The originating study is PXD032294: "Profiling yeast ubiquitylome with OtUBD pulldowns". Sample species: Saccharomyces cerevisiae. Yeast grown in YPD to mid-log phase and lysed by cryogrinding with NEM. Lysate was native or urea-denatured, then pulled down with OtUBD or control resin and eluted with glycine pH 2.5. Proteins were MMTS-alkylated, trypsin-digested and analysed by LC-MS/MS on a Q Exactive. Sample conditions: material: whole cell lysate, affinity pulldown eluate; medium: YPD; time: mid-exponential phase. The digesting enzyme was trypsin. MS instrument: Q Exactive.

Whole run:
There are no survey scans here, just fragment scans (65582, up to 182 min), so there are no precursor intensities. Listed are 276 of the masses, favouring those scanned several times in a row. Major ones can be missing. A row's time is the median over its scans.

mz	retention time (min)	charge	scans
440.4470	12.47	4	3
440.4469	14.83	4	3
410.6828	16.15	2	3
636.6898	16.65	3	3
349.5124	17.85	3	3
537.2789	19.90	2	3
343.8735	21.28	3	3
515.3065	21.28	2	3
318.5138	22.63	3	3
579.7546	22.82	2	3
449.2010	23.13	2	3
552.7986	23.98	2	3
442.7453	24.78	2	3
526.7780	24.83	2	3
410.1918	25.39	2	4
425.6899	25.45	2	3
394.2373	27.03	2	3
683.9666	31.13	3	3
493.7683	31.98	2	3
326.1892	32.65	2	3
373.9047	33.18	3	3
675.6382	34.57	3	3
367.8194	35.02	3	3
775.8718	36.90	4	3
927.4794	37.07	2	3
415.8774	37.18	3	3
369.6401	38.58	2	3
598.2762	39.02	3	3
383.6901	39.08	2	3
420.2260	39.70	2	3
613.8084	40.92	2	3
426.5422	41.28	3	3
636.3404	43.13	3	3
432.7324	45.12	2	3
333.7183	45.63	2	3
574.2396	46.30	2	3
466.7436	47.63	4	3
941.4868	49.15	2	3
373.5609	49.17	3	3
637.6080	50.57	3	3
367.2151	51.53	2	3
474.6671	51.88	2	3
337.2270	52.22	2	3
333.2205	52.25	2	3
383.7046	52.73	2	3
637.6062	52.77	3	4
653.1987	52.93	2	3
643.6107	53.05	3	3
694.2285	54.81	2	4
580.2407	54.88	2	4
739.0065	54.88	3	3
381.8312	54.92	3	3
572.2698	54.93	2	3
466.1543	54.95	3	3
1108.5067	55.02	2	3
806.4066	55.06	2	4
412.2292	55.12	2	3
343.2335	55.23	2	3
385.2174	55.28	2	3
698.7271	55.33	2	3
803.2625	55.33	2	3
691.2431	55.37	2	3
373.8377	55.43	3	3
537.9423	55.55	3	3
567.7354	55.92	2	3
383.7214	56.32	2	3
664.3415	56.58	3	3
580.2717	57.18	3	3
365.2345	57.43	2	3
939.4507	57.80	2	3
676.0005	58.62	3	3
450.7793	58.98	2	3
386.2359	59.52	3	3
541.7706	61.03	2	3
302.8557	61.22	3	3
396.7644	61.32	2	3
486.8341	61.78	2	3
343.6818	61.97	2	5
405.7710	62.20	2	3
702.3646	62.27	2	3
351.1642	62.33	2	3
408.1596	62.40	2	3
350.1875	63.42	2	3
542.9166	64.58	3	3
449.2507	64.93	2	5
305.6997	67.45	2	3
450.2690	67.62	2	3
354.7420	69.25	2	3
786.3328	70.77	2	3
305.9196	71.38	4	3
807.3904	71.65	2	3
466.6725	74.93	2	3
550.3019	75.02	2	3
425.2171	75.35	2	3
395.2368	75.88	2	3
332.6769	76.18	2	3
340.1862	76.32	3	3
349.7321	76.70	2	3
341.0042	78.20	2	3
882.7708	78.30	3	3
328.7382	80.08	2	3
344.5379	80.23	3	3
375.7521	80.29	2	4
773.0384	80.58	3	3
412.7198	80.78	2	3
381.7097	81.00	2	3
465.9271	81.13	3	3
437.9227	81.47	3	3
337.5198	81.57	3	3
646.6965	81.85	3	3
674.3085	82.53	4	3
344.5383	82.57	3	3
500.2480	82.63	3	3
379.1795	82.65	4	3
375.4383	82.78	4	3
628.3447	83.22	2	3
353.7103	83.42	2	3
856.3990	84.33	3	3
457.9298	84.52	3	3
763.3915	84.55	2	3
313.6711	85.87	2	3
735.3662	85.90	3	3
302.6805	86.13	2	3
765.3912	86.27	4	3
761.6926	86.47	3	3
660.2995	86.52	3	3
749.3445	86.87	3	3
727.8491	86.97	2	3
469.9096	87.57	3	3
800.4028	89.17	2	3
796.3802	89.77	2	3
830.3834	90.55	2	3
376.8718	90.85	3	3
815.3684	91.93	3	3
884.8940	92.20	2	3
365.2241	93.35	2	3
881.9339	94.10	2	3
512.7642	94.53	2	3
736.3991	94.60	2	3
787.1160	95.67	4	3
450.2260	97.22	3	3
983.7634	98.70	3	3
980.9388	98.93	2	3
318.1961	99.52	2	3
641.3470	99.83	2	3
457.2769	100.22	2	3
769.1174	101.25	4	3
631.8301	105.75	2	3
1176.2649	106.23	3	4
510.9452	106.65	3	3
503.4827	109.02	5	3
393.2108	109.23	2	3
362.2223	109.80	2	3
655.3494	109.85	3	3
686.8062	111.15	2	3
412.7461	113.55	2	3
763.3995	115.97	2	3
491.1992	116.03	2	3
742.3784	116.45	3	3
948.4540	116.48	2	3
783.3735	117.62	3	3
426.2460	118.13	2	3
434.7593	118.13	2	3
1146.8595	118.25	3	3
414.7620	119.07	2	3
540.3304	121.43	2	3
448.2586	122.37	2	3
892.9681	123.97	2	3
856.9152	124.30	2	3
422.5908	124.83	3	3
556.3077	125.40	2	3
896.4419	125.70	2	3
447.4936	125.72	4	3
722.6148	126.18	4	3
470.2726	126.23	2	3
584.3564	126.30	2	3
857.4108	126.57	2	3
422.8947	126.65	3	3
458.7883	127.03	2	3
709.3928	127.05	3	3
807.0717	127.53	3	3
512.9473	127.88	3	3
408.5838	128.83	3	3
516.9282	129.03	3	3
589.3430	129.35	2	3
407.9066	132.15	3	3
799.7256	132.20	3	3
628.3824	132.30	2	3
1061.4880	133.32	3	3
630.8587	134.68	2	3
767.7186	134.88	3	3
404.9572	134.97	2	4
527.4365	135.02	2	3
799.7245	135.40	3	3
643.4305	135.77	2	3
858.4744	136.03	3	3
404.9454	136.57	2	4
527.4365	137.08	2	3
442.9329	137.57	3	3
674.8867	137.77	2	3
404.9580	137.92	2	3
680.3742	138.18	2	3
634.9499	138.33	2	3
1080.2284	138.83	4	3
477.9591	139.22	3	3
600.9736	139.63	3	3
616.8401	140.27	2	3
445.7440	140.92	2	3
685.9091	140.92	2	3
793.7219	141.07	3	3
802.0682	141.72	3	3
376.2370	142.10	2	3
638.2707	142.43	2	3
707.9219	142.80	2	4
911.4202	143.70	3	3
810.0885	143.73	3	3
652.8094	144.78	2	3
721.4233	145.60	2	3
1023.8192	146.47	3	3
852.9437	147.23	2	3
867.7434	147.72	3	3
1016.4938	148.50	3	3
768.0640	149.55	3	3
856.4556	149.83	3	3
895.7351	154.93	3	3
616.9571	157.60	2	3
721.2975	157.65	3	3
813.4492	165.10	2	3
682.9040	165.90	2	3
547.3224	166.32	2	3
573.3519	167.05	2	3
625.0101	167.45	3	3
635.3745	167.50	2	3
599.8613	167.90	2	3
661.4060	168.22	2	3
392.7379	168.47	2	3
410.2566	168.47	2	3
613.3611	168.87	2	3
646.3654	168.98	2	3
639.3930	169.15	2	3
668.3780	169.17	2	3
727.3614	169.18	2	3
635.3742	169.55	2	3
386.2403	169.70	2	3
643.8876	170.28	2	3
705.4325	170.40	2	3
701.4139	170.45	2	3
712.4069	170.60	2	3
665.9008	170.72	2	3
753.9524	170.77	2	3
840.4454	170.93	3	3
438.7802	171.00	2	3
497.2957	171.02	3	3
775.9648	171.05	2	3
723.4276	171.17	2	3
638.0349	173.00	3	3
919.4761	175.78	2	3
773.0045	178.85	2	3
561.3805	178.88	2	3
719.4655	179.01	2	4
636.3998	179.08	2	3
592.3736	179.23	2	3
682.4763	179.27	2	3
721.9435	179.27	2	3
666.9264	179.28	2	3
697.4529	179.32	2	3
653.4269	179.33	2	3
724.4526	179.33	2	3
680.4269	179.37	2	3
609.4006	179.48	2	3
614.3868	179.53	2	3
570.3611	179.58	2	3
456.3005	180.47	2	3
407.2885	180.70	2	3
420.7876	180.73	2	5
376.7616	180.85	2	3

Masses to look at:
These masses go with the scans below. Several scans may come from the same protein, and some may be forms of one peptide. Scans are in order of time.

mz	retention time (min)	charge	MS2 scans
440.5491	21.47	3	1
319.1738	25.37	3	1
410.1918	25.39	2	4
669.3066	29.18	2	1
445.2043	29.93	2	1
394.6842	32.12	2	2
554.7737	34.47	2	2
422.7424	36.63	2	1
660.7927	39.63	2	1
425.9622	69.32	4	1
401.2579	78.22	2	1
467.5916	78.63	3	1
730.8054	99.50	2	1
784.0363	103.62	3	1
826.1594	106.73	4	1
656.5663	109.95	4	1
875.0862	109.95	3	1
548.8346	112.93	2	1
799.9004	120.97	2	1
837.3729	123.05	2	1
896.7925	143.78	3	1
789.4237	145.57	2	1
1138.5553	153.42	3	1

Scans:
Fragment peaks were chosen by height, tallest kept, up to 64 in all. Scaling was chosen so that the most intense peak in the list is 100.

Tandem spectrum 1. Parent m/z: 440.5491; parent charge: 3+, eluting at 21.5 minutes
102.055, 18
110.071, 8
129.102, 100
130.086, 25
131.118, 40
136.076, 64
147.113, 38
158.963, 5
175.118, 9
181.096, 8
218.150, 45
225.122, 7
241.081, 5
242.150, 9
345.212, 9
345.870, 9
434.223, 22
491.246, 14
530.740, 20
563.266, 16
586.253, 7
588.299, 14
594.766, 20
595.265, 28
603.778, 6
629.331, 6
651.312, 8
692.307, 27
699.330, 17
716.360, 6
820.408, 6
Sequences that fit:
- LQEEKEESEAK | secure
Protein: RQC trigger complex subunit RQT4 (RQT4, P36119)
Assignments:
102.055, 18 <imm E>
110.071, 8 <none>
129.102, 100 <y1-18>
130.086, 25 <y1-17>
131.118, 40 <none>
136.076, 64 <none>
147.113, 38 <y1>
158.963, 5 <none>
175.118, 9 <none>
181.096, 8 <none>
218.150, 45 <y2>
225.122, 7 <b2-17>
241.081, 5 <none>
242.150, 9 <b2>
345.212, 9 <none>
345.870, 9 <none>
434.223, 22 <y4>
491.246, 14 <none>
530.740, 20 <y9-18(2+)>
563.266, 16 <y5>
586.253, 7 <none>
588.299, 14 <none>
594.766, 20 <y10-18(2+)>
595.265, 28 <y10-17(2+)>
603.778, 6 <y10(2+)>
629.331, 6 <none>
651.312, 8 <none>
692.307, 27 <y6>
699.330, 17 <none>
716.360, 6 <none>
820.408, 6 <y7>

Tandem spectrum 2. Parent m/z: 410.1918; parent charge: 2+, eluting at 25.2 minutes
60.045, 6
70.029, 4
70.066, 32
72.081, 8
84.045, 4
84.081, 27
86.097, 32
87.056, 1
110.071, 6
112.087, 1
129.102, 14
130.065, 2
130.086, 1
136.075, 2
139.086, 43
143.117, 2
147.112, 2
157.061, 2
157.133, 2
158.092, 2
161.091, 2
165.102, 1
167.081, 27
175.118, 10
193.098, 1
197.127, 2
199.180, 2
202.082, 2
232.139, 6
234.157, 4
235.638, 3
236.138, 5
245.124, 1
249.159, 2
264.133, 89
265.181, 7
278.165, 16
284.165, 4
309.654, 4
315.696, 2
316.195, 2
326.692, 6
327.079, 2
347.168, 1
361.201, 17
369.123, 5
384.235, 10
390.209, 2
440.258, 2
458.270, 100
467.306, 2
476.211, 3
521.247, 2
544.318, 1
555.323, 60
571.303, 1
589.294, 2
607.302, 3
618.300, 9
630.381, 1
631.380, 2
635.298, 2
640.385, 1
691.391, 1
Sequences that fit:
- SNPMNTR | probable
Protein: Uncharacterized membrane protein YGL140C (YGL140C, P53120)
Assignments:
60.045, 6 <a1>
70.029, 4 <none>
70.066, 32 <imm P>
72.081, 8 <none>
84.045, 4 <none>
84.081, 27 <none>
86.097, 32 <none>
87.056, 1 <imm N>
110.071, 6 <none>
112.087, 1 <imm R-17>
129.102, 14 <none>
130.065, 2 <none>
130.086, 1 <none>
136.075, 2 <none>
139.086, 43 <none>
143.117, 2 <none>
147.112, 2 <none>
157.061, 2 <none>
157.133, 2 <none>
158.092, 2 <y1-17>
161.091, 2 <none>
165.102, 1 <none>
167.081, 27 <none>
175.118, 10 <y1>
193.098, 1 <none>
197.127, 2 <none>
199.180, 2 <none>
202.082, 2 <b2>
232.139, 6 <none>
234.157, 4 <none>
235.638, 3 <none>
236.138, 5 <none>
245.124, 1 <none>
249.159, 2 <none>
264.133, 89 <none>
265.181, 7 <none>
278.165, 16 <none>
284.165, 4 <none>
309.654, 4 <y5(2+)>
315.696, 2 <none>
316.195, 2 <none>
326.692, 6 <none>
327.079, 2 <none>
347.168, 1 <none>
361.201, 17 <none>
369.123, 5 <none>
384.235, 10 <none>
390.209, 2 <y3>
440.258, 2 <none>
458.270, 100 <none>
467.306, 2 <none>
476.211, 3 <none>
521.247, 2 <y4>
544.318, 1 <none>
555.323, 60 <none>
571.303, 1 <none>
589.294, 2 <none>
607.302, 3 <none>
618.300, 9 <y5>
630.381, 1 <none>
631.380, 2 <none>
635.298, 2 <none>
640.385, 1 <none>
691.391, 1 <none>

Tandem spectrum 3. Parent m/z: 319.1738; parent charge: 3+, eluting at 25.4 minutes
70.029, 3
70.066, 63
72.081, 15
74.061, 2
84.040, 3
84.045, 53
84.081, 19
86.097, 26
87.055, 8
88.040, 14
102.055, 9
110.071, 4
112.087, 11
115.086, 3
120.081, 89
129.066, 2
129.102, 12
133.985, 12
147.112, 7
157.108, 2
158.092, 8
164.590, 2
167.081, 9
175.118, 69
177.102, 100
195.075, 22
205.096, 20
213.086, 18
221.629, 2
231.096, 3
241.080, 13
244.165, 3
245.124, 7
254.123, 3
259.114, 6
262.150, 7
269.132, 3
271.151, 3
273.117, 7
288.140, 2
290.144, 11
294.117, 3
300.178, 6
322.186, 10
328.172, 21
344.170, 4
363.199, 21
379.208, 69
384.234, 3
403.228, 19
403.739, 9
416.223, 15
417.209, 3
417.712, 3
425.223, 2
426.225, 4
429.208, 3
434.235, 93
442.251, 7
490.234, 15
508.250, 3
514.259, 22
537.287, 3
Sequences that fit:
- NRGPQIDR | secure
Protein: Protein YSC84 (YSC84, P32793)
Assignments:
70.029, 3 <none>
70.066, 63 <imm P>
72.081, 15 <none>
74.061, 2 <none>
84.040, 3 <none>
84.045, 53 <imm Q-17>
84.081, 19 <none>
86.097, 26 <imm L/I>
87.055, 8 <a1>
88.040, 14 <imm D>
102.055, 9 <none>
110.071, 4 <none>
112.087, 11 <imm R-17>
115.086, 3 <none>
120.081, 89 <none>
129.066, 2 <none>
129.102, 12 <none>
133.985, 12 <none>
147.112, 7 <none>
157.108, 2 <y1-18>
158.092, 8 <y1-17>
164.590, 2 <b3(2+)>
167.081, 9 <none>
175.118, 69 <y1>
177.102, 100 <none>
195.075, 22 <none>
205.096, 20 <none>
213.086, 18 <none>
221.629, 2 <none>
231.096, 3 <none>
241.080, 13 <none>
244.165, 3 <none>
245.124, 7 <none>
254.123, 3 <b2-17>
259.114, 6 <none>
262.150, 7 <none>
269.132, 3 <none>
271.151, 3 <b2>
273.117, 7 <y2-17>
288.140, 2 <none>
290.144, 11 <y2>
294.117, 3 <none>
300.178, 6 <a3>
322.186, 10 <none>
328.172, 21 <b3>
344.170, 4 <none>
363.199, 21 <none>
379.208, 69 <none>
384.234, 3 <none>
403.228, 19 <y3>
403.739, 9 <none>
416.223, 15 <none>
417.209, 3 <none>
417.712, 3 <none>
425.223, 2 <b4>
426.225, 4 <none>
429.208, 3 <none>
434.235, 93 <none>
442.251, 7 <none>
490.234, 15 <none>
508.250, 3 <none>
514.259, 22 <y4-17>
537.287, 3 <none>

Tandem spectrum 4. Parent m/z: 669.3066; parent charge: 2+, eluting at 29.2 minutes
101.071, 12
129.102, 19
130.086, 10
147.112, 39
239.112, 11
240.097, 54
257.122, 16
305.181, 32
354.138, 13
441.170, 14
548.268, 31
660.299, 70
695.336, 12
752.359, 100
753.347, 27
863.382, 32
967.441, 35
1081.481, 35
Sequences that fit:
- QQNSQGFNESAK | secure
Protein: Protein transport protein SFT2 (SFT2, P38166)
Assignments:
101.071, 12 <a1>
129.102, 19 <y1-18>
130.086, 10 <y1-17>
147.112, 39 <y1>
239.112, 11 <b2-18>
240.097, 54 <b2-17>
257.122, 16 <b2>
305.181, 32 <y3>
354.138, 13 <b3-17>
441.170, 14 <b4-17>
548.268, 31 <y5>
660.299, 70 <precursor-18(2+)>
695.336, 12 <y6>
752.359, 100 <y7>
753.347, 27 <none>
863.382, 32 <y8-17>
967.441, 35 <y9>
1081.481, 35 <y10>

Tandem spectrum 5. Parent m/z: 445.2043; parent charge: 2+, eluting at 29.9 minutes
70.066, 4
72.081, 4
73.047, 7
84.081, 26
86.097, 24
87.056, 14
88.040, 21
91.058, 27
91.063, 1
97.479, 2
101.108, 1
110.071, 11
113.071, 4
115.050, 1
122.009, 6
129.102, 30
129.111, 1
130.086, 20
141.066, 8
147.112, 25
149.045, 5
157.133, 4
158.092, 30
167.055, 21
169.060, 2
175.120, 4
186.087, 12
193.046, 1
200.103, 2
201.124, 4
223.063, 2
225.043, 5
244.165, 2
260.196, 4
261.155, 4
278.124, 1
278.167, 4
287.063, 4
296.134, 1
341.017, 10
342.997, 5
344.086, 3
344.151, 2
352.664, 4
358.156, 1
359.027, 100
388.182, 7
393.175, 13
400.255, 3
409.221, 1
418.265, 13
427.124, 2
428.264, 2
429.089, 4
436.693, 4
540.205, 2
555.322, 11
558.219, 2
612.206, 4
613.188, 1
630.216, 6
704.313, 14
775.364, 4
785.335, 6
Sequences that fit:
- NAC[Methylthio]HGTIK | secure
Protein: Ceramide-binding protein SVF1 (SVF1, Q05515)
Assignments:
70.066, 4 <none>
72.081, 4 <none>
73.047, 7 <none>
84.081, 26 <imm K-17>
86.097, 24 <imm L/I>
87.056, 14 <a1>
88.040, 21 <none>
91.058, 27 <none>
91.063, 1 <none>
97.479, 2 <none>
101.108, 1 <imm K>
110.071, 11 <imm H>
113.071, 4 <none>
115.050, 1 <none>
122.009, 6 <none>
129.102, 30 <y1-18>
129.111, 1 <none>
130.086, 20 <y1-17>
141.066, 8 <none>
147.112, 25 <y1>
149.045, 5 <none>
157.133, 4 <none>
158.092, 30 <a2>
167.055, 21 <none>
169.060, 2 <b2-17>
175.120, 4 <none>
186.087, 12 <b2>
193.046, 1 <none>
200.103, 2 <none>
201.124, 4 <y4-17(2+)>
223.063, 2 <none>
225.043, 5 <none>
244.165, 2 <none>
260.196, 4 <y2>
261.155, 4 <none>
278.124, 1 <internal-HGT-18>
278.167, 4 <y5(2+)>
287.063, 4 <none>
296.134, 1 <internal-HGT>
341.017, 10 <none>
342.997, 5 <none>
344.086, 3 <internal-C[Methylthio]HG>
344.151, 2 <y6-17(2+)>
352.664, 4 <y6(2+)>
358.156, 1 <none>
359.027, 100 <none>
388.182, 7 <y7(2+)>
393.175, 13 <none>
400.255, 3 <y4-18>
409.221, 1 <internal-HGTI>
418.265, 13 <y4>
427.124, 2 <none>
428.264, 2 <none>
429.089, 4 <none>
436.693, 4 <precursor-17(2+)>
540.205, 2 <none>
555.322, 11 <y5>
558.219, 2 <none>
612.206, 4 <b6-18>
613.188, 1 <b6-17>
630.216, 6 <b6>
704.313, 14 <y6>
775.364, 4 <y7>
785.335, 6 <none>

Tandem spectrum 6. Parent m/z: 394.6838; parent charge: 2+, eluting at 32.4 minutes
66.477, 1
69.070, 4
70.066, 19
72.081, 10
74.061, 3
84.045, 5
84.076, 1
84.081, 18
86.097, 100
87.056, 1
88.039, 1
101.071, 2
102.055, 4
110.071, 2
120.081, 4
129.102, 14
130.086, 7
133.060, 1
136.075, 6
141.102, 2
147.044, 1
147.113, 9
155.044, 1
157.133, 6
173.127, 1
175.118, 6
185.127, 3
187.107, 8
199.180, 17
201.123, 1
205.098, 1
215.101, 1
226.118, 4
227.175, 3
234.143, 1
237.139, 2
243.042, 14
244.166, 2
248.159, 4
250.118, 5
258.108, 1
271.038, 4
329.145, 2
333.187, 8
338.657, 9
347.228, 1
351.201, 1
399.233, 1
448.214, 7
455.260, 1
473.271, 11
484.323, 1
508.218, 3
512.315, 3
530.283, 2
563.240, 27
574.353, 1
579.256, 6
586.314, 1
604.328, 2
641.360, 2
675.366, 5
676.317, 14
Sequences that fit: no reliable match

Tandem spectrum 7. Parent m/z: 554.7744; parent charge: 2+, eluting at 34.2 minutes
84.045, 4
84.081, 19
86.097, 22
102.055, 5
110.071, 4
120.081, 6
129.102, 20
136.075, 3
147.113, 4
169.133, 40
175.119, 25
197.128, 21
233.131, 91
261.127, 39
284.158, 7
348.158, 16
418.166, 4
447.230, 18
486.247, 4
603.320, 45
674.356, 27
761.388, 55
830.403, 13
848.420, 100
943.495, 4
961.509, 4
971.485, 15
Sequences that fit:
- M[Oxidation]LSSAGVNSAR | secure
Protein: Protein transport protein SFT2 (SFT2, P38166)
Assignments:
84.045, 4 <none>
84.081, 19 <none>
86.097, 22 <imm L/I>
102.055, 5 <none>
110.071, 4 <none>
120.081, 6 <none>
129.102, 20 <none>
136.075, 3 <none>
147.113, 4 <none>
169.133, 40 <none>
175.119, 25 <y1>
197.128, 21 <b2-64>
233.131, 91 <a2>
261.127, 39 <b2>
284.158, 7 <b3-64>
348.158, 16 <b3>
418.166, 4 <none>
447.230, 18 <y4>
486.247, 4 <none>
603.320, 45 <y6>
674.356, 27 <y7>
761.388, 55 <y8>
830.403, 13 <y9-18>
848.420, 100 <y9>
943.495, 4 <y10-18>
961.509, 4 <y10>
971.485, 15 <none>

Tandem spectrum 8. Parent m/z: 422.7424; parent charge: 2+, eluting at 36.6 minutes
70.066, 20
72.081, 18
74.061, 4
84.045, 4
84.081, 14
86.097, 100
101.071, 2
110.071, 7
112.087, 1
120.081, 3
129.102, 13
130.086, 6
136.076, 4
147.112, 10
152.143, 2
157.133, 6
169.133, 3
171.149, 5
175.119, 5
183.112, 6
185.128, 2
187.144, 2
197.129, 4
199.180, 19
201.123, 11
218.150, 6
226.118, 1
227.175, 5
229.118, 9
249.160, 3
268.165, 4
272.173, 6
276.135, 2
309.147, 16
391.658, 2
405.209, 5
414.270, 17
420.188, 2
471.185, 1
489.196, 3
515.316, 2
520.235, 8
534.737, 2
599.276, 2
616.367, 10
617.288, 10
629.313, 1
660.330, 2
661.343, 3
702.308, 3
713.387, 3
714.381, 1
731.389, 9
Sequences that fit:
- LDTTPVAK | secure
Protein: Ubiquitin carboxyl-terminal hydrolase 1 (UBP1, P25037)
Assignments:
70.066, 20 <imm P>
72.081, 18 <imm V>
74.061, 4 <imm T>
84.045, 4 <none>
84.081, 14 <imm K-17>
86.097, 100 <imm L/I>
101.071, 2 <none>
110.071, 7 <none>
112.087, 1 <none>
120.081, 3 <none>
129.102, 13 <y1-18>
130.086, 6 <y1-17>
136.076, 4 <none>
147.112, 10 <y1>
152.143, 2 <none>
157.133, 6 <none>
169.133, 3 <internal-PV-28>
171.149, 5 <none>
175.119, 5 <none>
183.112, 6 <none>
185.128, 2 <none>
187.144, 2 <none>
197.129, 4 <internal-PV>
199.180, 19 <none>
201.123, 11 <a2>
218.150, 6 <y2>
226.118, 1 <none>
227.175, 5 <none>
229.118, 9 <b2>
249.160, 3 <y5-18(2+)>
268.165, 4 <internal-PVA>
272.173, 6 <none>
276.135, 2 <none>
309.147, 16 <none>
391.658, 2 <none>
405.209, 5 <none>
414.270, 17 <y4>
420.188, 2 <none>
471.185, 1 <none>
489.196, 3 <none>
515.316, 2 <y5>
520.235, 8 <none>
534.737, 2 <none>
599.276, 2 <none>
616.367, 10 <y6>
617.288, 10 <none>
629.313, 1 <none>
660.330, 2 <none>
661.343, 3 <none>
702.308, 3 <none>
713.387, 3 <y7-18>
714.381, 1 <none>
731.389, 9 <y7>

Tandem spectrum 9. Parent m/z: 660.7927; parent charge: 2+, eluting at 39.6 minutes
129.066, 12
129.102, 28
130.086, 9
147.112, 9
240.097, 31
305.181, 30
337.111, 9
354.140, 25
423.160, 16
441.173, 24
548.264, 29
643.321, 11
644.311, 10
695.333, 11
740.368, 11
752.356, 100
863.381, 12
Compared with scan 4, the neutral mass is about 17.03 Da lighter. The peaks in common include scan 4's y1, y3, y5, y6 and y7. Shifted by that mass: scan 4's b2 to 240.097.
Sequences that fit:
- [Gln->pyro-Glu]-QQNSQGFNESAK | secure
Protein: Protein transport protein SFT2 (SFT2, P38166)
Assignments:
129.066, 12 <none>
129.102, 28 <y1-18>
130.086, 9 <y1-17>
147.112, 9 <y1>
240.097, 31 <b2>
305.181, 30 <y3>
337.111, 9 <b3-17>
354.140, 25 <b3>
423.160, 16 <b4-18>
441.173, 24 <b4>
548.264, 29 <y5>
643.321, 11 <none>
644.311, 10 <none>
695.333, 11 <y6>
740.368, 11 <none>
752.356, 100 <y7>
863.381, 12 <y8-17>

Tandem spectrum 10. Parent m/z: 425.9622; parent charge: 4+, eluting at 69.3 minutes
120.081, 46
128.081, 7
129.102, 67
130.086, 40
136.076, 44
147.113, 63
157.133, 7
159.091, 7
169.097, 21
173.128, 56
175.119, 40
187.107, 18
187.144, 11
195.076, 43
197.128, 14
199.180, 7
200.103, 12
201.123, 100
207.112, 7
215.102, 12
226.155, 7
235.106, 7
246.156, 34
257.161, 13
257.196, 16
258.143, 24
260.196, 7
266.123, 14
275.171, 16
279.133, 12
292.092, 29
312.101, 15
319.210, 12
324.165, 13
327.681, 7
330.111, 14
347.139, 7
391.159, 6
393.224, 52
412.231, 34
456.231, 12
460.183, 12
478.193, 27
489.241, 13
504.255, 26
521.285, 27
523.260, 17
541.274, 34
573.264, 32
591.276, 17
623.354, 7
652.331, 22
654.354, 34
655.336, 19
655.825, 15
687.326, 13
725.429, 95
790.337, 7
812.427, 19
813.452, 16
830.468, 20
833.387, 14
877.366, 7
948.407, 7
Sequences that fit:
- VDLM[Oxidation]REESALEHQK | secure
Protein: Eukaryotic translation initiation factor 2 subunit gamma (GCD11, P32481)
Assignments:
120.081, 46 <none>
128.081, 7 <none>
129.102, 67 <y1-18>
130.086, 40 <y1-17>
136.076, 44 <none>
147.113, 63 <y1>
157.133, 7 <none>
159.091, 7 <none>
169.097, 21 <none>
173.128, 56 <none>
175.119, 40 <none>
187.107, 18 <a2>
187.144, 11 <none>
195.076, 43 <none>
197.128, 14 <none>
199.180, 7 <none>
200.103, 12 <none>
201.123, 100 <none>
207.112, 7 <none>
215.102, 12 <b2>
226.155, 7 <none>
235.106, 7 <none>
246.156, 34 <none>
257.161, 13 <y2-18>
257.196, 16 <none>
258.143, 24 <y2-17>
260.196, 7 <none>
266.123, 14 <none>
275.171, 16 <y2>
279.133, 12 <none>
292.092, 29 <none>
312.101, 15 <none>
319.210, 12 <none>
324.165, 13 <none>
327.681, 7 <y5(2+)>
330.111, 14 <none>
347.139, 7 <none>
391.159, 6 <none>
393.224, 52 <none>
412.231, 34 <y3>
456.231, 12 <none>
460.183, 12 <none>
478.193, 27 <none>
489.241, 13 <none>
504.255, 26 <none>
521.285, 27 <none>
523.260, 17 <y4-18>
541.274, 34 <y4>
573.264, 32 <none>
591.276, 17 <none>
623.354, 7 <none>
652.331, 22 <none>
654.354, 34 <y5>
655.336, 19 <none>
655.825, 15 <none>
687.326, 13 <y11(2+)>
725.429, 95 <none>
790.337, 7 <none>
812.427, 19 <y7>
813.452, 16 <none>
830.468, 20 <none>
833.387, 14 <none>
877.366, 7 <none>
948.407, 7 <none>

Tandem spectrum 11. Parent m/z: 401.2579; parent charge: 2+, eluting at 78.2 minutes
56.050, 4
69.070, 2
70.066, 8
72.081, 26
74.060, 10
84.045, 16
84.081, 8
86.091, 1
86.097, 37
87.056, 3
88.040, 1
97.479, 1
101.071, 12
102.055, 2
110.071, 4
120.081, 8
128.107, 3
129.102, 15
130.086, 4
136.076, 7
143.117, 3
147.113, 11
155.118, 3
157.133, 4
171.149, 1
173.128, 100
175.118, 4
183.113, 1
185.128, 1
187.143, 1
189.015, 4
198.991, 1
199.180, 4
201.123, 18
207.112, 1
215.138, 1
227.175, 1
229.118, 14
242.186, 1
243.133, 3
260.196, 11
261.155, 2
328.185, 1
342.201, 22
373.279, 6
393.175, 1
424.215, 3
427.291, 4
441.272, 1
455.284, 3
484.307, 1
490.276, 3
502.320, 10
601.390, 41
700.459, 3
Sequences that fit:
- TVVELIK | secure
Protein: Pyruvate decarboxylase isozyme 2 (PDC5, P16467)
Assignments:
56.050, 4 <none>
69.070, 2 <none>
70.066, 8 <none>
72.081, 26 <imm V>
74.060, 10 <a1>
84.045, 16 <imm E-18>
84.081, 8 <imm K-17>
86.091, 1 <none>
86.097, 37 <imm L/I>
87.056, 3 <none>
88.040, 1 <none>
97.479, 1 <none>
101.071, 12 <none>
102.055, 2 <imm E>
110.071, 4 <none>
120.081, 8 <none>
128.107, 3 <none>
129.102, 15 <y1-18>
130.086, 4 <y1-17>
136.076, 7 <none>
143.117, 3 <none>
147.113, 11 <y1>
155.118, 3 <none>
157.133, 4 <none>
171.149, 1 <none>
173.128, 100 <a2>
175.118, 4 <none>
183.113, 1 <b2-18>
185.128, 1 <none>
187.143, 1 <none>
189.015, 4 <none>
198.991, 1 <none>
199.180, 4 <internal-LI-28>
201.123, 18 <b2>
207.112, 1 <none>
215.138, 1 <internal-EL-28>
227.175, 1 <internal-LI>
229.118, 14 <internal-VE>
242.186, 1 <y2-18>
243.133, 3 <internal-EL>
260.196, 11 <y2>
261.155, 2 <none>
328.185, 1 <internal-VVE>
342.201, 22 <internal-VEL>
373.279, 6 <y3>
393.175, 1 <none>
424.215, 3 <none>
427.291, 4 <none>
441.272, 1 <internal-VVEL>
455.284, 3 <internal-VELI>
484.307, 1 <y4-18>
490.276, 3 <none>
502.320, 10 <y4>
601.390, 41 <y5>
700.459, 3 <y6>

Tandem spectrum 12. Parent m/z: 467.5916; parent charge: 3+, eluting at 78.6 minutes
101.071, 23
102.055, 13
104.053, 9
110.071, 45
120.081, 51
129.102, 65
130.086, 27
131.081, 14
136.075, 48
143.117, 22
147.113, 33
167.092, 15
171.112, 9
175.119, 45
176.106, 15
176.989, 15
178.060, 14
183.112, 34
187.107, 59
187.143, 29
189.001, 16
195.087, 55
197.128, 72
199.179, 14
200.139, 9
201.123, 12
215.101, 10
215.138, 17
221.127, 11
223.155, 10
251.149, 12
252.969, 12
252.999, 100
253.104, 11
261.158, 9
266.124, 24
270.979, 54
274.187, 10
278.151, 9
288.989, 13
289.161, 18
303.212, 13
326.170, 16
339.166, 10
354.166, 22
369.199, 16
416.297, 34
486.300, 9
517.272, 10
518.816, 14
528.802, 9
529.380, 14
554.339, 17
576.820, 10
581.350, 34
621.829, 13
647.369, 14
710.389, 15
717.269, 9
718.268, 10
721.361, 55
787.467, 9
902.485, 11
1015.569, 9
Sequences that fit:
- FTHLDEEILKR | probable
Protein: Ubiquitin carboxyl-terminal hydrolase 1 (UBP1, P25037)
Assignments:
101.071, 23 <none>
102.055, 13 <imm E>
104.053, 9 <none>
110.071, 45 <imm H>
120.081, 51 <imm F>
129.102, 65 <none>
130.086, 27 <none>
131.081, 14 <none>
136.075, 48 <none>
143.117, 22 <none>
147.113, 33 <none>
167.092, 15 <none>
171.112, 9 <none>
175.119, 45 <y1>
176.106, 15 <none>
176.989, 15 <none>
178.060, 14 <none>
183.112, 34 <none>
187.107, 59 <none>
187.143, 29 <none>
189.001, 16 <none>
195.087, 55 <none>
197.128, 72 <none>
199.179, 14 <none>
200.139, 9 <y3-17(2+)>
201.123, 12 <none>
215.101, 10 <none>
215.138, 17 <none>
221.127, 11 <a2>
223.155, 10 <none>
251.149, 12 <none>
252.969, 12 <none>
252.999, 100 <none>
253.104, 11 <none>
261.158, 9 <none>
266.124, 24 <none>
270.979, 54 <none>
274.187, 10 <none>
278.151, 9 <none>
288.989, 13 <none>
289.161, 18 <none>
303.212, 13 <y2>
326.170, 16 <none>
339.166, 10 <none>
354.166, 22 <none>
369.199, 16 <none>
416.297, 34 <y3>
486.300, 9 <none>
517.272, 10 <none>
518.816, 14 <none>
528.802, 9 <none>
529.380, 14 <y4>
554.339, 17 <none>
576.820, 10 <y9(2+)>
581.350, 34 <none>
621.829, 13 <none>
647.369, 14 <none>
710.389, 15 <none>
717.269, 9 <none>
718.268, 10 <none>
721.361, 55 <none>
787.467, 9 <y6>
902.485, 11 <y7>
1015.569, 9 <y8>

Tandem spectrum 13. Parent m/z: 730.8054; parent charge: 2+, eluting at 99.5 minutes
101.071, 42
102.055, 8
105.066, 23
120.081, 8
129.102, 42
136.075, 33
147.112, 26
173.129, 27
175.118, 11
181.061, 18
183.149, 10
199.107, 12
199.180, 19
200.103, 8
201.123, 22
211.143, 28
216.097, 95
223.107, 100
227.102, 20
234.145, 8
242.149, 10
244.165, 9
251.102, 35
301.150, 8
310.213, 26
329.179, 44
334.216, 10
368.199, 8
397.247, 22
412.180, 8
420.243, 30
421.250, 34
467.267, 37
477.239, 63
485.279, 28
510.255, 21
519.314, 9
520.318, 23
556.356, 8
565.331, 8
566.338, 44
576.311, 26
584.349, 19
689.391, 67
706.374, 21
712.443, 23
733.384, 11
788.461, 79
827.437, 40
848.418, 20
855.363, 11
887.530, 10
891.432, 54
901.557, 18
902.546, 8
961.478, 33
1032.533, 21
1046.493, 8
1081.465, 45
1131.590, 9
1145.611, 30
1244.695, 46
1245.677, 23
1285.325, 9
Sequences that fit:
- SYEPEC[Methylthio]PVAYEK | secure
Protein: Uncharacterized membrane protein YGL140C (YGL140C, P53120)
Assignments:
101.071, 42 <none>
102.055, 8 <imm E>
105.066, 23 <none>
120.081, 8 <none>
129.102, 42 <y1-18>
136.075, 33 <imm Y>
147.112, 26 <y1>
173.129, 27 <none>
175.118, 11 <none>
181.061, 18 <none>
183.149, 10 <none>
199.107, 12 <none>
199.180, 19 <none>
200.103, 8 <none>
201.123, 22 <none>
211.143, 28 <none>
216.097, 95 <none>
223.107, 100 <a2>
227.102, 20 <none>
234.145, 8 <none>
242.149, 10 <none>
244.165, 9 <none>
251.102, 35 <b2>
301.150, 8 <none>
310.213, 26 <none>
329.179, 44 <none>
334.216, 10 <none>
368.199, 8 <none>
397.247, 22 <none>
412.180, 8 <none>
420.243, 30 <none>
421.250, 34 <none>
467.267, 37 <none>
477.239, 63 <none>
485.279, 28 <none>
510.255, 21 <y4>
519.314, 9 <none>
520.318, 23 <none>
556.356, 8 <none>
565.331, 8 <none>
566.338, 44 <none>
576.311, 26 <none>
584.349, 19 <none>
689.391, 67 <none>
706.374, 21 <y6>
712.443, 23 <none>
733.384, 11 <none>
788.461, 79 <none>
827.437, 40 <none>
848.418, 20 <none>
855.363, 11 <y7>
887.530, 10 <none>
891.432, 54 <none>
901.557, 18 <none>
902.546, 8 <none>
961.478, 33 <none>
1032.533, 21 <none>
1046.493, 8 <none>
1081.465, 45 <y9>
1131.590, 9 <none>
1145.611, 30 <none>
1244.695, 46 <none>
1245.677, 23 <none>
1285.325, 9 <none>

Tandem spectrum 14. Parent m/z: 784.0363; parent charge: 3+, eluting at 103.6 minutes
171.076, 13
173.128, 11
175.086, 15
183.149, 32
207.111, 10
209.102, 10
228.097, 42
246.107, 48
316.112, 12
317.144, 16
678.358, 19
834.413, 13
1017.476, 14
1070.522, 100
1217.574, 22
Sequences that fit:
- TSGAPIGSFDEAFPTENDNKPR | uncertain
Protein: Protein PNS1 (PNS1, Q12412), if the peptide is right
Assignments:
171.076, 13 <b2-18>
173.128, 11 <none>
175.086, 15 <none>
183.149, 32 <none>
207.111, 10 <none>
209.102, 10 <none>
228.097, 42 <b3-18>
246.107, 48 <b3>
316.112, 12 <internal-DEA>
317.144, 16 <b4>
678.358, 19 <none>
834.413, 13 <none>
1017.476, 14 <y18(2+)>
1070.522, 100 <y9>
1217.574, 22 <y10>

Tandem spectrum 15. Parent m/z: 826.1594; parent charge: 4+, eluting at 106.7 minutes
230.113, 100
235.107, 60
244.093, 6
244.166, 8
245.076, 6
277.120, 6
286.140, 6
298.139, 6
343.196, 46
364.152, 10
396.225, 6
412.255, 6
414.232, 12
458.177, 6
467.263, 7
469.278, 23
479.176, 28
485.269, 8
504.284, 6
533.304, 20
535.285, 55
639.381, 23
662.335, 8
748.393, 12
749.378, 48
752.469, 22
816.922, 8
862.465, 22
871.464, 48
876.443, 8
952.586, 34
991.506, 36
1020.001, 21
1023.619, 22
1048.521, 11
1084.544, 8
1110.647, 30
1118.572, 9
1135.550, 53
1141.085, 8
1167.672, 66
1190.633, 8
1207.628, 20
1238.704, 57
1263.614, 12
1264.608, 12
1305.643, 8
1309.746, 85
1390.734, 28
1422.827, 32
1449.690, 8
Sequences that fit:
- SFEDVNETVIKPHVQQWQSGELSEETKR with an M+1 precursor | probable
Protein: ADP-ribosylation factor GTPase-activating protein GCS1 (GCS1, P35197)
Assignments:
230.113, 100 <none>
235.107, 60 <b2>
244.093, 6 <none>
244.166, 8 <none>
245.076, 6 <none>
277.120, 6 <none>
286.140, 6 <none>
298.139, 6 <none>
343.196, 46 <none>
364.152, 10 <b3>
396.225, 6 <none>
412.255, 6 <none>
414.232, 12 <none>
458.177, 6 <none>
467.263, 7 <none>
469.278, 23 <none>
479.176, 28 <b4>
485.269, 8 <none>
504.284, 6 <none>
533.304, 20 <y4>
535.285, 55 <none>
639.381, 23 <none>
662.335, 8 <y5>
748.393, 12 <none>
749.378, 48 <y6>
752.469, 22 <none>
816.922, 8 <none>
862.465, 22 <y7>
871.464, 48 <none>
876.443, 8 <none>
952.586, 34 <none>
991.506, 36 <y8>
1020.001, 21 <y17(2+)>
1023.619, 22 <none>
1048.521, 11 <y9>
1084.544, 8 <none>
1110.647, 30 <none>
1118.572, 9 <none>
1135.550, 53 <y10>
1141.085, 8 <none>
1167.672, 66 <none>
1190.633, 8 <none>
1207.628, 20 <none>
1238.704, 57 <none>
1263.614, 12 <y11>
1264.608, 12 <y11 M+1>
1305.643, 8 <none>
1309.746, 85 <none>
1390.734, 28 <none>
1422.827, 32 <none>
1449.690, 8 <y12>

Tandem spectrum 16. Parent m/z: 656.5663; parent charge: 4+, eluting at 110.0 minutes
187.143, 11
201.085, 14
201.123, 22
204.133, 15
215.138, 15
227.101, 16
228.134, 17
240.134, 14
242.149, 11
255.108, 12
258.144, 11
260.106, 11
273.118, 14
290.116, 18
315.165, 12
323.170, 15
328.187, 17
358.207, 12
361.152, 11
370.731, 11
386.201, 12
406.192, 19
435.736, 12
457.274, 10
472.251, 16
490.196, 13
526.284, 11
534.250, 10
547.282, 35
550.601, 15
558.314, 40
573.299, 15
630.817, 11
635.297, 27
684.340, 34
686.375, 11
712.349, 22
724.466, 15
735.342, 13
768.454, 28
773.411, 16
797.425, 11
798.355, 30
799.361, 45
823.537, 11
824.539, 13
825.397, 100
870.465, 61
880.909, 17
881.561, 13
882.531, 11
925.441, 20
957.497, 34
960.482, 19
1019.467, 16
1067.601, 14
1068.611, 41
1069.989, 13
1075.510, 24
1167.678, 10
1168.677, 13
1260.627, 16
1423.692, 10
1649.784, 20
Sequences that fit:
- GGISAVTGMAEPEYGKDYIHSVADR | secure
Protein: Ceramide-binding protein SVF1 (SVF1, Q05515)
Assignments:
187.143, 11 <none>
201.085, 14 <none>
201.123, 22 <none>
204.133, 15 <none>
215.138, 15 <none>
227.101, 16 <none>
228.134, 17 <b3>
240.134, 14 <internal-GIS-18>
242.149, 11 <none>
255.108, 12 <none>
258.144, 11 <internal-GIS>
260.106, 11 <internal-GMA>
273.118, 14 <y2-17>
290.116, 18 <internal-TGM>
315.165, 12 <b4>
323.170, 15 <none>
328.187, 17 <none>
358.207, 12 <a5>
361.152, 11 <internal-TGMA>
370.731, 11 <none>
386.201, 12 <b5>
406.192, 19 <none>
435.736, 12 <none>
457.274, 10 <none>
472.251, 16 <none>
490.196, 13 <none>
526.284, 11 <none>
534.250, 10 <none>
547.282, 35 <y5>
550.601, 15 <y14(3+)>
558.314, 40 <none>
573.299, 15 <none>
630.817, 11 <y11(2+)>
635.297, 27 <none>
684.340, 34 <y6>
686.375, 11 <none>
712.349, 22 <y12(2+)>
724.466, 15 <none>
735.342, 13 <none>
768.454, 28 <none>
773.411, 16 <none>
797.425, 11 <y7>
798.355, 30 <none>
799.361, 45 <none>
823.537, 11 <none>
824.539, 13 <none>
825.397, 100 <y14(2+)>
870.465, 61 <none>
880.909, 17 <y15-18(2+)>
881.561, 13 <none>
882.531, 11 <none>
925.441, 20 <y16(2+)>
957.497, 34 <none>
960.482, 19 <y8>
1019.467, 16 <y18(2+)>
1067.601, 14 <none>
1068.611, 41 <none>
1069.989, 13 <y19(2+)>
1075.510, 24 <y9>
1167.678, 10 <none>
1168.677, 13 <none>
1260.627, 16 <y11>
1423.692, 10 <y12>
1649.784, 20 <y14>

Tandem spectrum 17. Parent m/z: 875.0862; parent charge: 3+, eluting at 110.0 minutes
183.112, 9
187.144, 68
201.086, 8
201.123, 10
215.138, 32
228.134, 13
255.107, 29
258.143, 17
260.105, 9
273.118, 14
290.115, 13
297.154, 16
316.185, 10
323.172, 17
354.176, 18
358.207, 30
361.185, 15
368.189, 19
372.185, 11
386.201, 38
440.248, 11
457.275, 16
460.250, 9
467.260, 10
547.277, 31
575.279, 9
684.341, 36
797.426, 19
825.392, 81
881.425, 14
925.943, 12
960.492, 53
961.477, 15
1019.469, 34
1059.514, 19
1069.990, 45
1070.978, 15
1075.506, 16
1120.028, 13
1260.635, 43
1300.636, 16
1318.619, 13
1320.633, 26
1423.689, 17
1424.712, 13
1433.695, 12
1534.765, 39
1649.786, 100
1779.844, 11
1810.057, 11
The same neutral mass as scan 16, in a different charge state and at about the same time. Shared peaks include scan 16's y8, y9, y11, y12, y14, y14(2+), y18(2+) and y19(2+).
Sequences that fit:
- GGISAVTGMAEPEYGKDYIHSVADR | secure
Protein: Ceramide-binding protein SVF1 (SVF1, Q05515)
Assignments:
183.112, 9 <internal-IS-18>
187.144, 68 <none>
201.086, 8 <internal-AE>
201.123, 10 <internal-IS>
215.138, 32 <none>
228.134, 13 <b3>
255.107, 29 <none>
258.143, 17 <internal-GIS>
260.105, 9 <internal-GMA>
273.118, 14 <y2-17>
290.115, 13 <internal-TGM>
297.154, 16 <b4-18>
316.185, 10 <none>
323.172, 17 <none>
354.176, 18 <none>
358.207, 30 <a5>
361.185, 15 <y3>
368.189, 19 <b5-18>
372.185, 11 <none>
386.201, 38 <b5>
440.248, 11 <none>
457.275, 16 <none>
460.250, 9 <y4>
467.260, 10 <b6-18>
547.277, 31 <y5>
575.279, 9 <internal-PEYGK>
684.341, 36 <y6>
797.426, 19 <y7>
825.392, 81 <y14(2+)>
881.425, 14 <none>
925.943, 12 <none>
960.492, 53 <y8>
961.477, 15 <none>
1019.469, 34 <y18(2+)>
1059.514, 19 <none>
1069.990, 45 <y19(2+)>
1070.978, 15 <none>
1075.506, 16 <y9>
1120.028, 13 <none>
1260.635, 43 <y11>
1300.636, 16 <none>
1318.619, 13 <none>
1320.633, 26 <none>
1423.689, 17 <y12>
1424.712, 13 <none>
1433.695, 12 <none>
1534.765, 39 <none>
1649.786, 100 <y14>
1779.844, 11 <none>
1810.057, 11 <none>

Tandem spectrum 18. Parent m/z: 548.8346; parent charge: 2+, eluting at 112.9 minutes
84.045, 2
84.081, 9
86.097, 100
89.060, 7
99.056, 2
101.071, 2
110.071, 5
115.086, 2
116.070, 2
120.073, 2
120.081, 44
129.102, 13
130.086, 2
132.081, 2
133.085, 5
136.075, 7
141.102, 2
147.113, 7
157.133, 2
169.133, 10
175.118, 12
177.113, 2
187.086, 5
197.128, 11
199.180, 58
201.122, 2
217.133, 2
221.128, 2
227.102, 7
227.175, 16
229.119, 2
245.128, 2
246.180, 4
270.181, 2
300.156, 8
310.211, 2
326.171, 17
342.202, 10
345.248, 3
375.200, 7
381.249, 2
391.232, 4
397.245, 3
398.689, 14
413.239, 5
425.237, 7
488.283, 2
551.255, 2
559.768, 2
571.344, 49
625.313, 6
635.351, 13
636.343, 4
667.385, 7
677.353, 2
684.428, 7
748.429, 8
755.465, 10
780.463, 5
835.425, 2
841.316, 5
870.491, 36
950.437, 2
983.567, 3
Sequences that fit:
- LLDAIPEVVK | secure
Protein: Pyruvate decarboxylase isozyme 2 (PDC5, P16467)
Assignments:
84.045, 2 <imm E-18>
84.081, 9 <imm K-17>
86.097, 100 <imm L/I>
89.060, 7 <none>
99.056, 2 <none>
101.071, 2 <none>
110.071, 5 <none>
115.086, 2 <none>
116.070, 2 <none>
120.073, 2 <none>
120.081, 44 <none>
129.102, 13 <y1-18>
130.086, 2 <y1-17>
132.081, 2 <none>
133.085, 5 <none>
136.075, 7 <none>
141.102, 2 <none>
147.113, 7 <y1>
157.133, 2 <none>
169.133, 10 <none>
175.118, 12 <none>
177.113, 2 <none>
187.086, 5 <none>
197.128, 11 <none>
199.180, 58 <a2>
201.122, 2 <internal-LD-28>
217.133, 2 <none>
221.128, 2 <none>
227.102, 7 <internal-PE>
227.175, 16 <b2>
229.119, 2 <internal-LD>
245.128, 2 <none>
246.180, 4 <y2>
270.181, 2 <none>
300.156, 8 <internal-LDA>
310.211, 2 <none>
326.171, 17 <internal-PEV>
342.202, 10 <b3>
345.248, 3 <y3>
375.200, 7 <none>
381.249, 2 <none>
391.232, 4 <none>
397.245, 3 <none>
398.689, 14 <none>
413.239, 5 <b4>
425.237, 7 <internal-PEVV>
488.283, 2 <none>
551.255, 2 <none>
559.768, 2 <none>
571.344, 49 <y5>
625.313, 6 <none>
635.351, 13 <none>
636.343, 4 <none>
667.385, 7 <none>
677.353, 2 <none>
684.428, 7 <y6>
748.429, 8 <none>
755.465, 10 <y7>
780.463, 5 <none>
835.425, 2 <none>
841.316, 5 <none>
870.491, 36 <y8>
950.437, 2 <none>
983.567, 3 <y9>

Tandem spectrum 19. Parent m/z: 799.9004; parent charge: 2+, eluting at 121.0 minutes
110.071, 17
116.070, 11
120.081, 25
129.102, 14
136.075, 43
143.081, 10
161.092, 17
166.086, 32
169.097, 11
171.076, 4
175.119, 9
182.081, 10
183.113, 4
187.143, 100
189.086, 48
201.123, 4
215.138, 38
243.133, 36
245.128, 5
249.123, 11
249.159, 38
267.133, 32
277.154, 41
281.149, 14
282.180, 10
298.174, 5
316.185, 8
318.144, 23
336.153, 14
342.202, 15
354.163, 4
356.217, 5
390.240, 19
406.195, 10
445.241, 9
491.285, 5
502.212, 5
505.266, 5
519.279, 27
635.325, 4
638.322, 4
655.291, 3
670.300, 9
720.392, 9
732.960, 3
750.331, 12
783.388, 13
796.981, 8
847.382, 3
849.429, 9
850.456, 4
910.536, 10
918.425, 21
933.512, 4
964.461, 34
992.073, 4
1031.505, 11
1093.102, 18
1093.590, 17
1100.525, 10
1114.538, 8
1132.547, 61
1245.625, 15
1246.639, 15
Sequences that fit:
- TITFKEEDPAISTF | secure
Protein: Ceramide-binding protein SVF1 (SVF1, Q05515)
Assignments:
110.071, 17 <none>
116.070, 11 <none>
120.081, 25 <imm F>
129.102, 14 <none>
136.075, 43 <none>
143.081, 10 <none>
161.092, 17 <none>
166.086, 32 <y1>
169.097, 11 <none>
171.076, 4 <none>
175.119, 9 <none>
182.081, 10 <none>
183.113, 4 <none>
187.143, 100 <a2>
189.086, 48 <none>
201.123, 4 <none>
215.138, 38 <b2>
243.133, 36 <none>
245.128, 5 <none>
249.123, 11 <y2-18>
249.159, 38 <none>
267.133, 32 <y2>
277.154, 41 <none>
281.149, 14 <none>
282.180, 10 <internal-PAI>
298.174, 5 <b3-18>
316.185, 8 <b3>
318.144, 23 <none>
336.153, 14 <y3-18>
342.202, 15 <none>
354.163, 4 <y3>
356.217, 5 <none>
390.240, 19 <none>
406.195, 10 <none>
445.241, 9 <b4-18>
491.285, 5 <none>
502.212, 5 <internal-KEED>
505.266, 5 <none>
519.279, 27 <none>
635.325, 4 <none>
638.322, 4 <none>
655.291, 3 <none>
670.300, 9 <none>
720.392, 9 <b6>
732.960, 3 <none>
750.331, 12 <none>
783.388, 13 <none>
796.981, 8 <none>
847.382, 3 <none>
849.429, 9 <b7>
850.456, 4 <none>
910.536, 10 <none>
918.425, 21 <none>
933.512, 4 <none>
964.461, 34 <b8>
992.073, 4 <none>
1031.505, 11 <none>
1093.102, 18 <none>
1093.590, 17 <none>
1100.525, 10 <none>
1114.538, 8 <b10-18>
1132.547, 61 <b10>
1245.625, 15 <b11>
1246.639, 15 <b11 M+1>

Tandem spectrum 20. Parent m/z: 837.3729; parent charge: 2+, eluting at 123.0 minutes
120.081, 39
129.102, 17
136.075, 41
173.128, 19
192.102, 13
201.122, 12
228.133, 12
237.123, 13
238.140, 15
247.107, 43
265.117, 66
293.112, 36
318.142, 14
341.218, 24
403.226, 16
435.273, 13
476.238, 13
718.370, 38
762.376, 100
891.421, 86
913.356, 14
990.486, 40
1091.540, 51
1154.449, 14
Sequences that fit:
- EYIINC[Methylthio]PMTSAQEK with an M+1 precursor | uncertain
Protein: Uncharacterized ATP-dependent helicase IRC5 (IRC5, P43610), if the peptide is right
Assignments:
120.081, 39 <none>
129.102, 17 <y1-18>
136.075, 41 <imm Y>
173.128, 19 <none>
192.102, 13 <none>
201.122, 12 <none>
228.133, 12 <none>
237.123, 13 <none>
238.140, 15 <none>
247.107, 43 <none>
265.117, 66 <a2>
293.112, 36 <b2>
318.142, 14 <none>
341.218, 24 <internal-IIN>
403.226, 16 <none>
435.273, 13 <none>
476.238, 13 <none>
718.370, 38 <none>
762.376, 100 <none>
891.421, 86 <y8>
913.356, 14 <none>
990.486, 40 <none>
1091.540, 51 <none>
1154.449, 14 <y10>

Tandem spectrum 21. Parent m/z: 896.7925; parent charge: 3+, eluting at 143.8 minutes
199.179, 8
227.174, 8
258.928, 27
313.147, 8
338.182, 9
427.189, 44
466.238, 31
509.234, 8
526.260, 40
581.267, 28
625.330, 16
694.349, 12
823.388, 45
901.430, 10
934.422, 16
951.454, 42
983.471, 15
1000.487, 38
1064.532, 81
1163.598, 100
Sequences that fit:
- LLSNETNEVPTNNVVLQEIDQYR | probable
Protein: Conserved oligomeric Golgi complex subunit 6 (COG6, P53959)
Assignments:
199.179, 8 <a2>
227.174, 8 <b2>
258.928, 27 <none>
313.147, 8 <internal-PTN>
338.182, 9 <y2>
427.189, 44 <internal-PTNN>
466.238, 31 <y3>
509.234, 8 <none>
526.260, 40 <internal-PTNNV>
581.267, 28 <y4>
625.330, 16 <internal-PTNNVV>
694.349, 12 <y5>
823.388, 45 <y6>
901.430, 10 <b8>
934.422, 16 <y7-17>
951.454, 42 <y7>
983.471, 15 <b9-17>
1000.487, 38 <b9>
1064.532, 81 <y8>
1163.598, 100 <y9>

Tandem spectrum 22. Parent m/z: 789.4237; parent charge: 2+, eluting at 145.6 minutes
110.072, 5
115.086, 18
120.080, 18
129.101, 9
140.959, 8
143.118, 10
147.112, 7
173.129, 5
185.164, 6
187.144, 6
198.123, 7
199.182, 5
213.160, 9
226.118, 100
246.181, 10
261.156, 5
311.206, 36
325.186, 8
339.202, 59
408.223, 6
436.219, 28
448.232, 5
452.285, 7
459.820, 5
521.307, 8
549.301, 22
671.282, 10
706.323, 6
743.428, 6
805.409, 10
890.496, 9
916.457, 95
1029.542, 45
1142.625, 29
Sequences that fit:
- [Gln->pyro-Glu]-QVPQILPLEESDVK | secure
Protein: RQC trigger complex subunit RQT4 (RQT4, P36119)
Assignments:
110.072, 5 <none>
115.086, 18 <none>
120.080, 18 <none>
129.101, 9 <y1-18>
140.959, 8 <none>
143.118, 10 <none>
147.112, 7 <y1>
173.129, 5 <none>
185.164, 6 <none>
187.144, 6 <none>
198.123, 7 <none>
199.182, 5 <none>
213.160, 9 <none>
226.118, 100 <none>
246.181, 10 <y2>
261.156, 5 <none>
311.206, 36 <none>
325.186, 8 <internal-VPQ>
339.202, 59 <internal-PQI>
408.223, 6 <a4>
436.219, 28 <b4>
448.232, 5 <none>
452.285, 7 <internal-PQIL>
459.820, 5 <none>
521.307, 8 <a5>
549.301, 22 <b5>
671.282, 10 <internal-PLEESD>
706.323, 6 <y6>
743.428, 6 <none>
805.409, 10 <none>
890.496, 9 <none>
916.457, 95 <y8>
1029.542, 45 <y9>
1142.625, 29 <y10>

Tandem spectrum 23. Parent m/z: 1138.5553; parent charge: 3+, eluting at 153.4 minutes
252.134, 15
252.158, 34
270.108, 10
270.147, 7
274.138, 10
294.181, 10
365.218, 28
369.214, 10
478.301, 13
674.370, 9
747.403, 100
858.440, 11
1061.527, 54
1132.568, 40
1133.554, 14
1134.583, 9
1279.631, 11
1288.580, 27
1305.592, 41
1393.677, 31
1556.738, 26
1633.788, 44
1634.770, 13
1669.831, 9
Sequences that fit:
- TGLGNESTATNSATPTAVALYNFAGEQPGDLAFK | probable
Protein: Protein YSC84 (YSC84, P32793)
Assignments:
252.134, 15 <internal-ATP-18>
252.158, 34 <none>
270.108, 10 <internal-PGD>
270.147, 7 <internal-ATP>
274.138, 10 <internal-TAT>
294.181, 10 <y2>
365.218, 28 <y3>
369.214, 10 <internal-PTAV>
478.301, 13 <y4>
674.370, 9 <none>
747.403, 100 <y7>
858.440, 11 <y8-17>
1061.527, 54 <y10>
1132.568, 40 <y11>
1133.554, 14 <none>
1134.583, 9 <none>
1279.631, 11 <y12>
1288.580, 27 <none>
1305.592, 41 <b14>
1393.677, 31 <y13>
1556.738, 26 <y14>
1633.788, 44 <none>
1634.770, 13 <none>
1669.831, 9 <y15>

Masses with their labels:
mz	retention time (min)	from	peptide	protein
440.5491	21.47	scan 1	LQEEKEESEAK	RQT4
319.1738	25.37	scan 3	NRGPQIDR	YSC84
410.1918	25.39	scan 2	SNPMNTR	YGL140C
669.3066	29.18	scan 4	QQNSQGFNESAK	SFT2
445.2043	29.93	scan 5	NAC[Methylthio]HGTIK	SVF1
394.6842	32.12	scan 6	no label	-
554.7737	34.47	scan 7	M[Oxidation]LSSAGVNSAR	SFT2
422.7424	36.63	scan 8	LDTTPVAK	UBP1
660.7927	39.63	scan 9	[Gln->pyro-Glu]-QQNSQGFNESAK	SFT2
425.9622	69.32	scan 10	VDLM[Oxidation]REESALEHQK	GCD11
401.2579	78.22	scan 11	TVVELIK	PDC5
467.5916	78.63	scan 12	FTHLDEEILKR	UBP1
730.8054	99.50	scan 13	SYEPEC[Methylthio]PVAYEK	YGL140C
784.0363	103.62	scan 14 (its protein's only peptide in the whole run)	TSGAPIGSFDEAFPTENDNKPR (uncertain)	PNS1, if the peptide is right (rests on one peptide)
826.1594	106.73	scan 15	SFEDVNETVIKPHVQQWQSGELSEETKR with an M+1 precursor	GCS1
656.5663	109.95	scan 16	GGISAVTGMAEPEYGKDYIHSVADR	SVF1
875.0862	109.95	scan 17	GGISAVTGMAEPEYGKDYIHSVADR	SVF1
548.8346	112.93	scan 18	LLDAIPEVVK	PDC5
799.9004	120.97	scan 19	TITFKEEDPAISTF	SVF1
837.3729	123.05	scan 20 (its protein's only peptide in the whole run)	EYIINC[Methylthio]PMTSAQEK with an M+1 precursor (uncertain)	IRC5, if the peptide is right (rests on one peptide)
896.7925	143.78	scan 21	LLSNETNEVPTNNVVLQEIDQYR	COG6
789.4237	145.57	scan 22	[Gln->pyro-Glu]-QVPQILPLEESDVK	RQT4
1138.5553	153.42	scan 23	TGLGNESTATNSATPTAVALYNFAGEQPGDLAFK	YSC84

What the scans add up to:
- Scans 1 and 22: 2 peptides of RQC trigger complex subunit RQT4 (RQT4, P36119). These scans cover residues 13-26 and 298-308 of its 530 residues.
- Scans 2 and 13: 2 peptides of Uncharacterized membrane protein YGL140C (YGL140C, P53120). These scans cover residues 1080-1086 and 1122-1133 of its 1219 residues.
- Scans 3 and 23: 2 peptides of Protein YSC84 (YSC84, P32793). These scans cover residues 319-326 and 398-431 of its 468 residues.
- Scans 4, 7 and 9: 2 peptides of Protein transport protein SFT2 (SFT2, P38166). These scans cover residues 25-36 and 200-210 of its 215 residues.
- Scans 5, 16, 17 and 19: 3 peptides of Ceramide-binding protein SVF1 (SVF1, Q05515). These scans cover residues 7-31, 189-196 and 250-263 of its 481 residues.
- Scans 8 and 12: 2 peptides of Ubiquitin carboxyl-terminal hydrolase 1 (UBP1, P25037). These scans cover residues 86-96 and 270-277 of its 809 residues.
- Scans 11 and 18: 2 peptides of Pyruvate decarboxylase isozyme 2 (PDC5, P16467). These scans cover residues 203-209 and 333-342 of its 563 residues.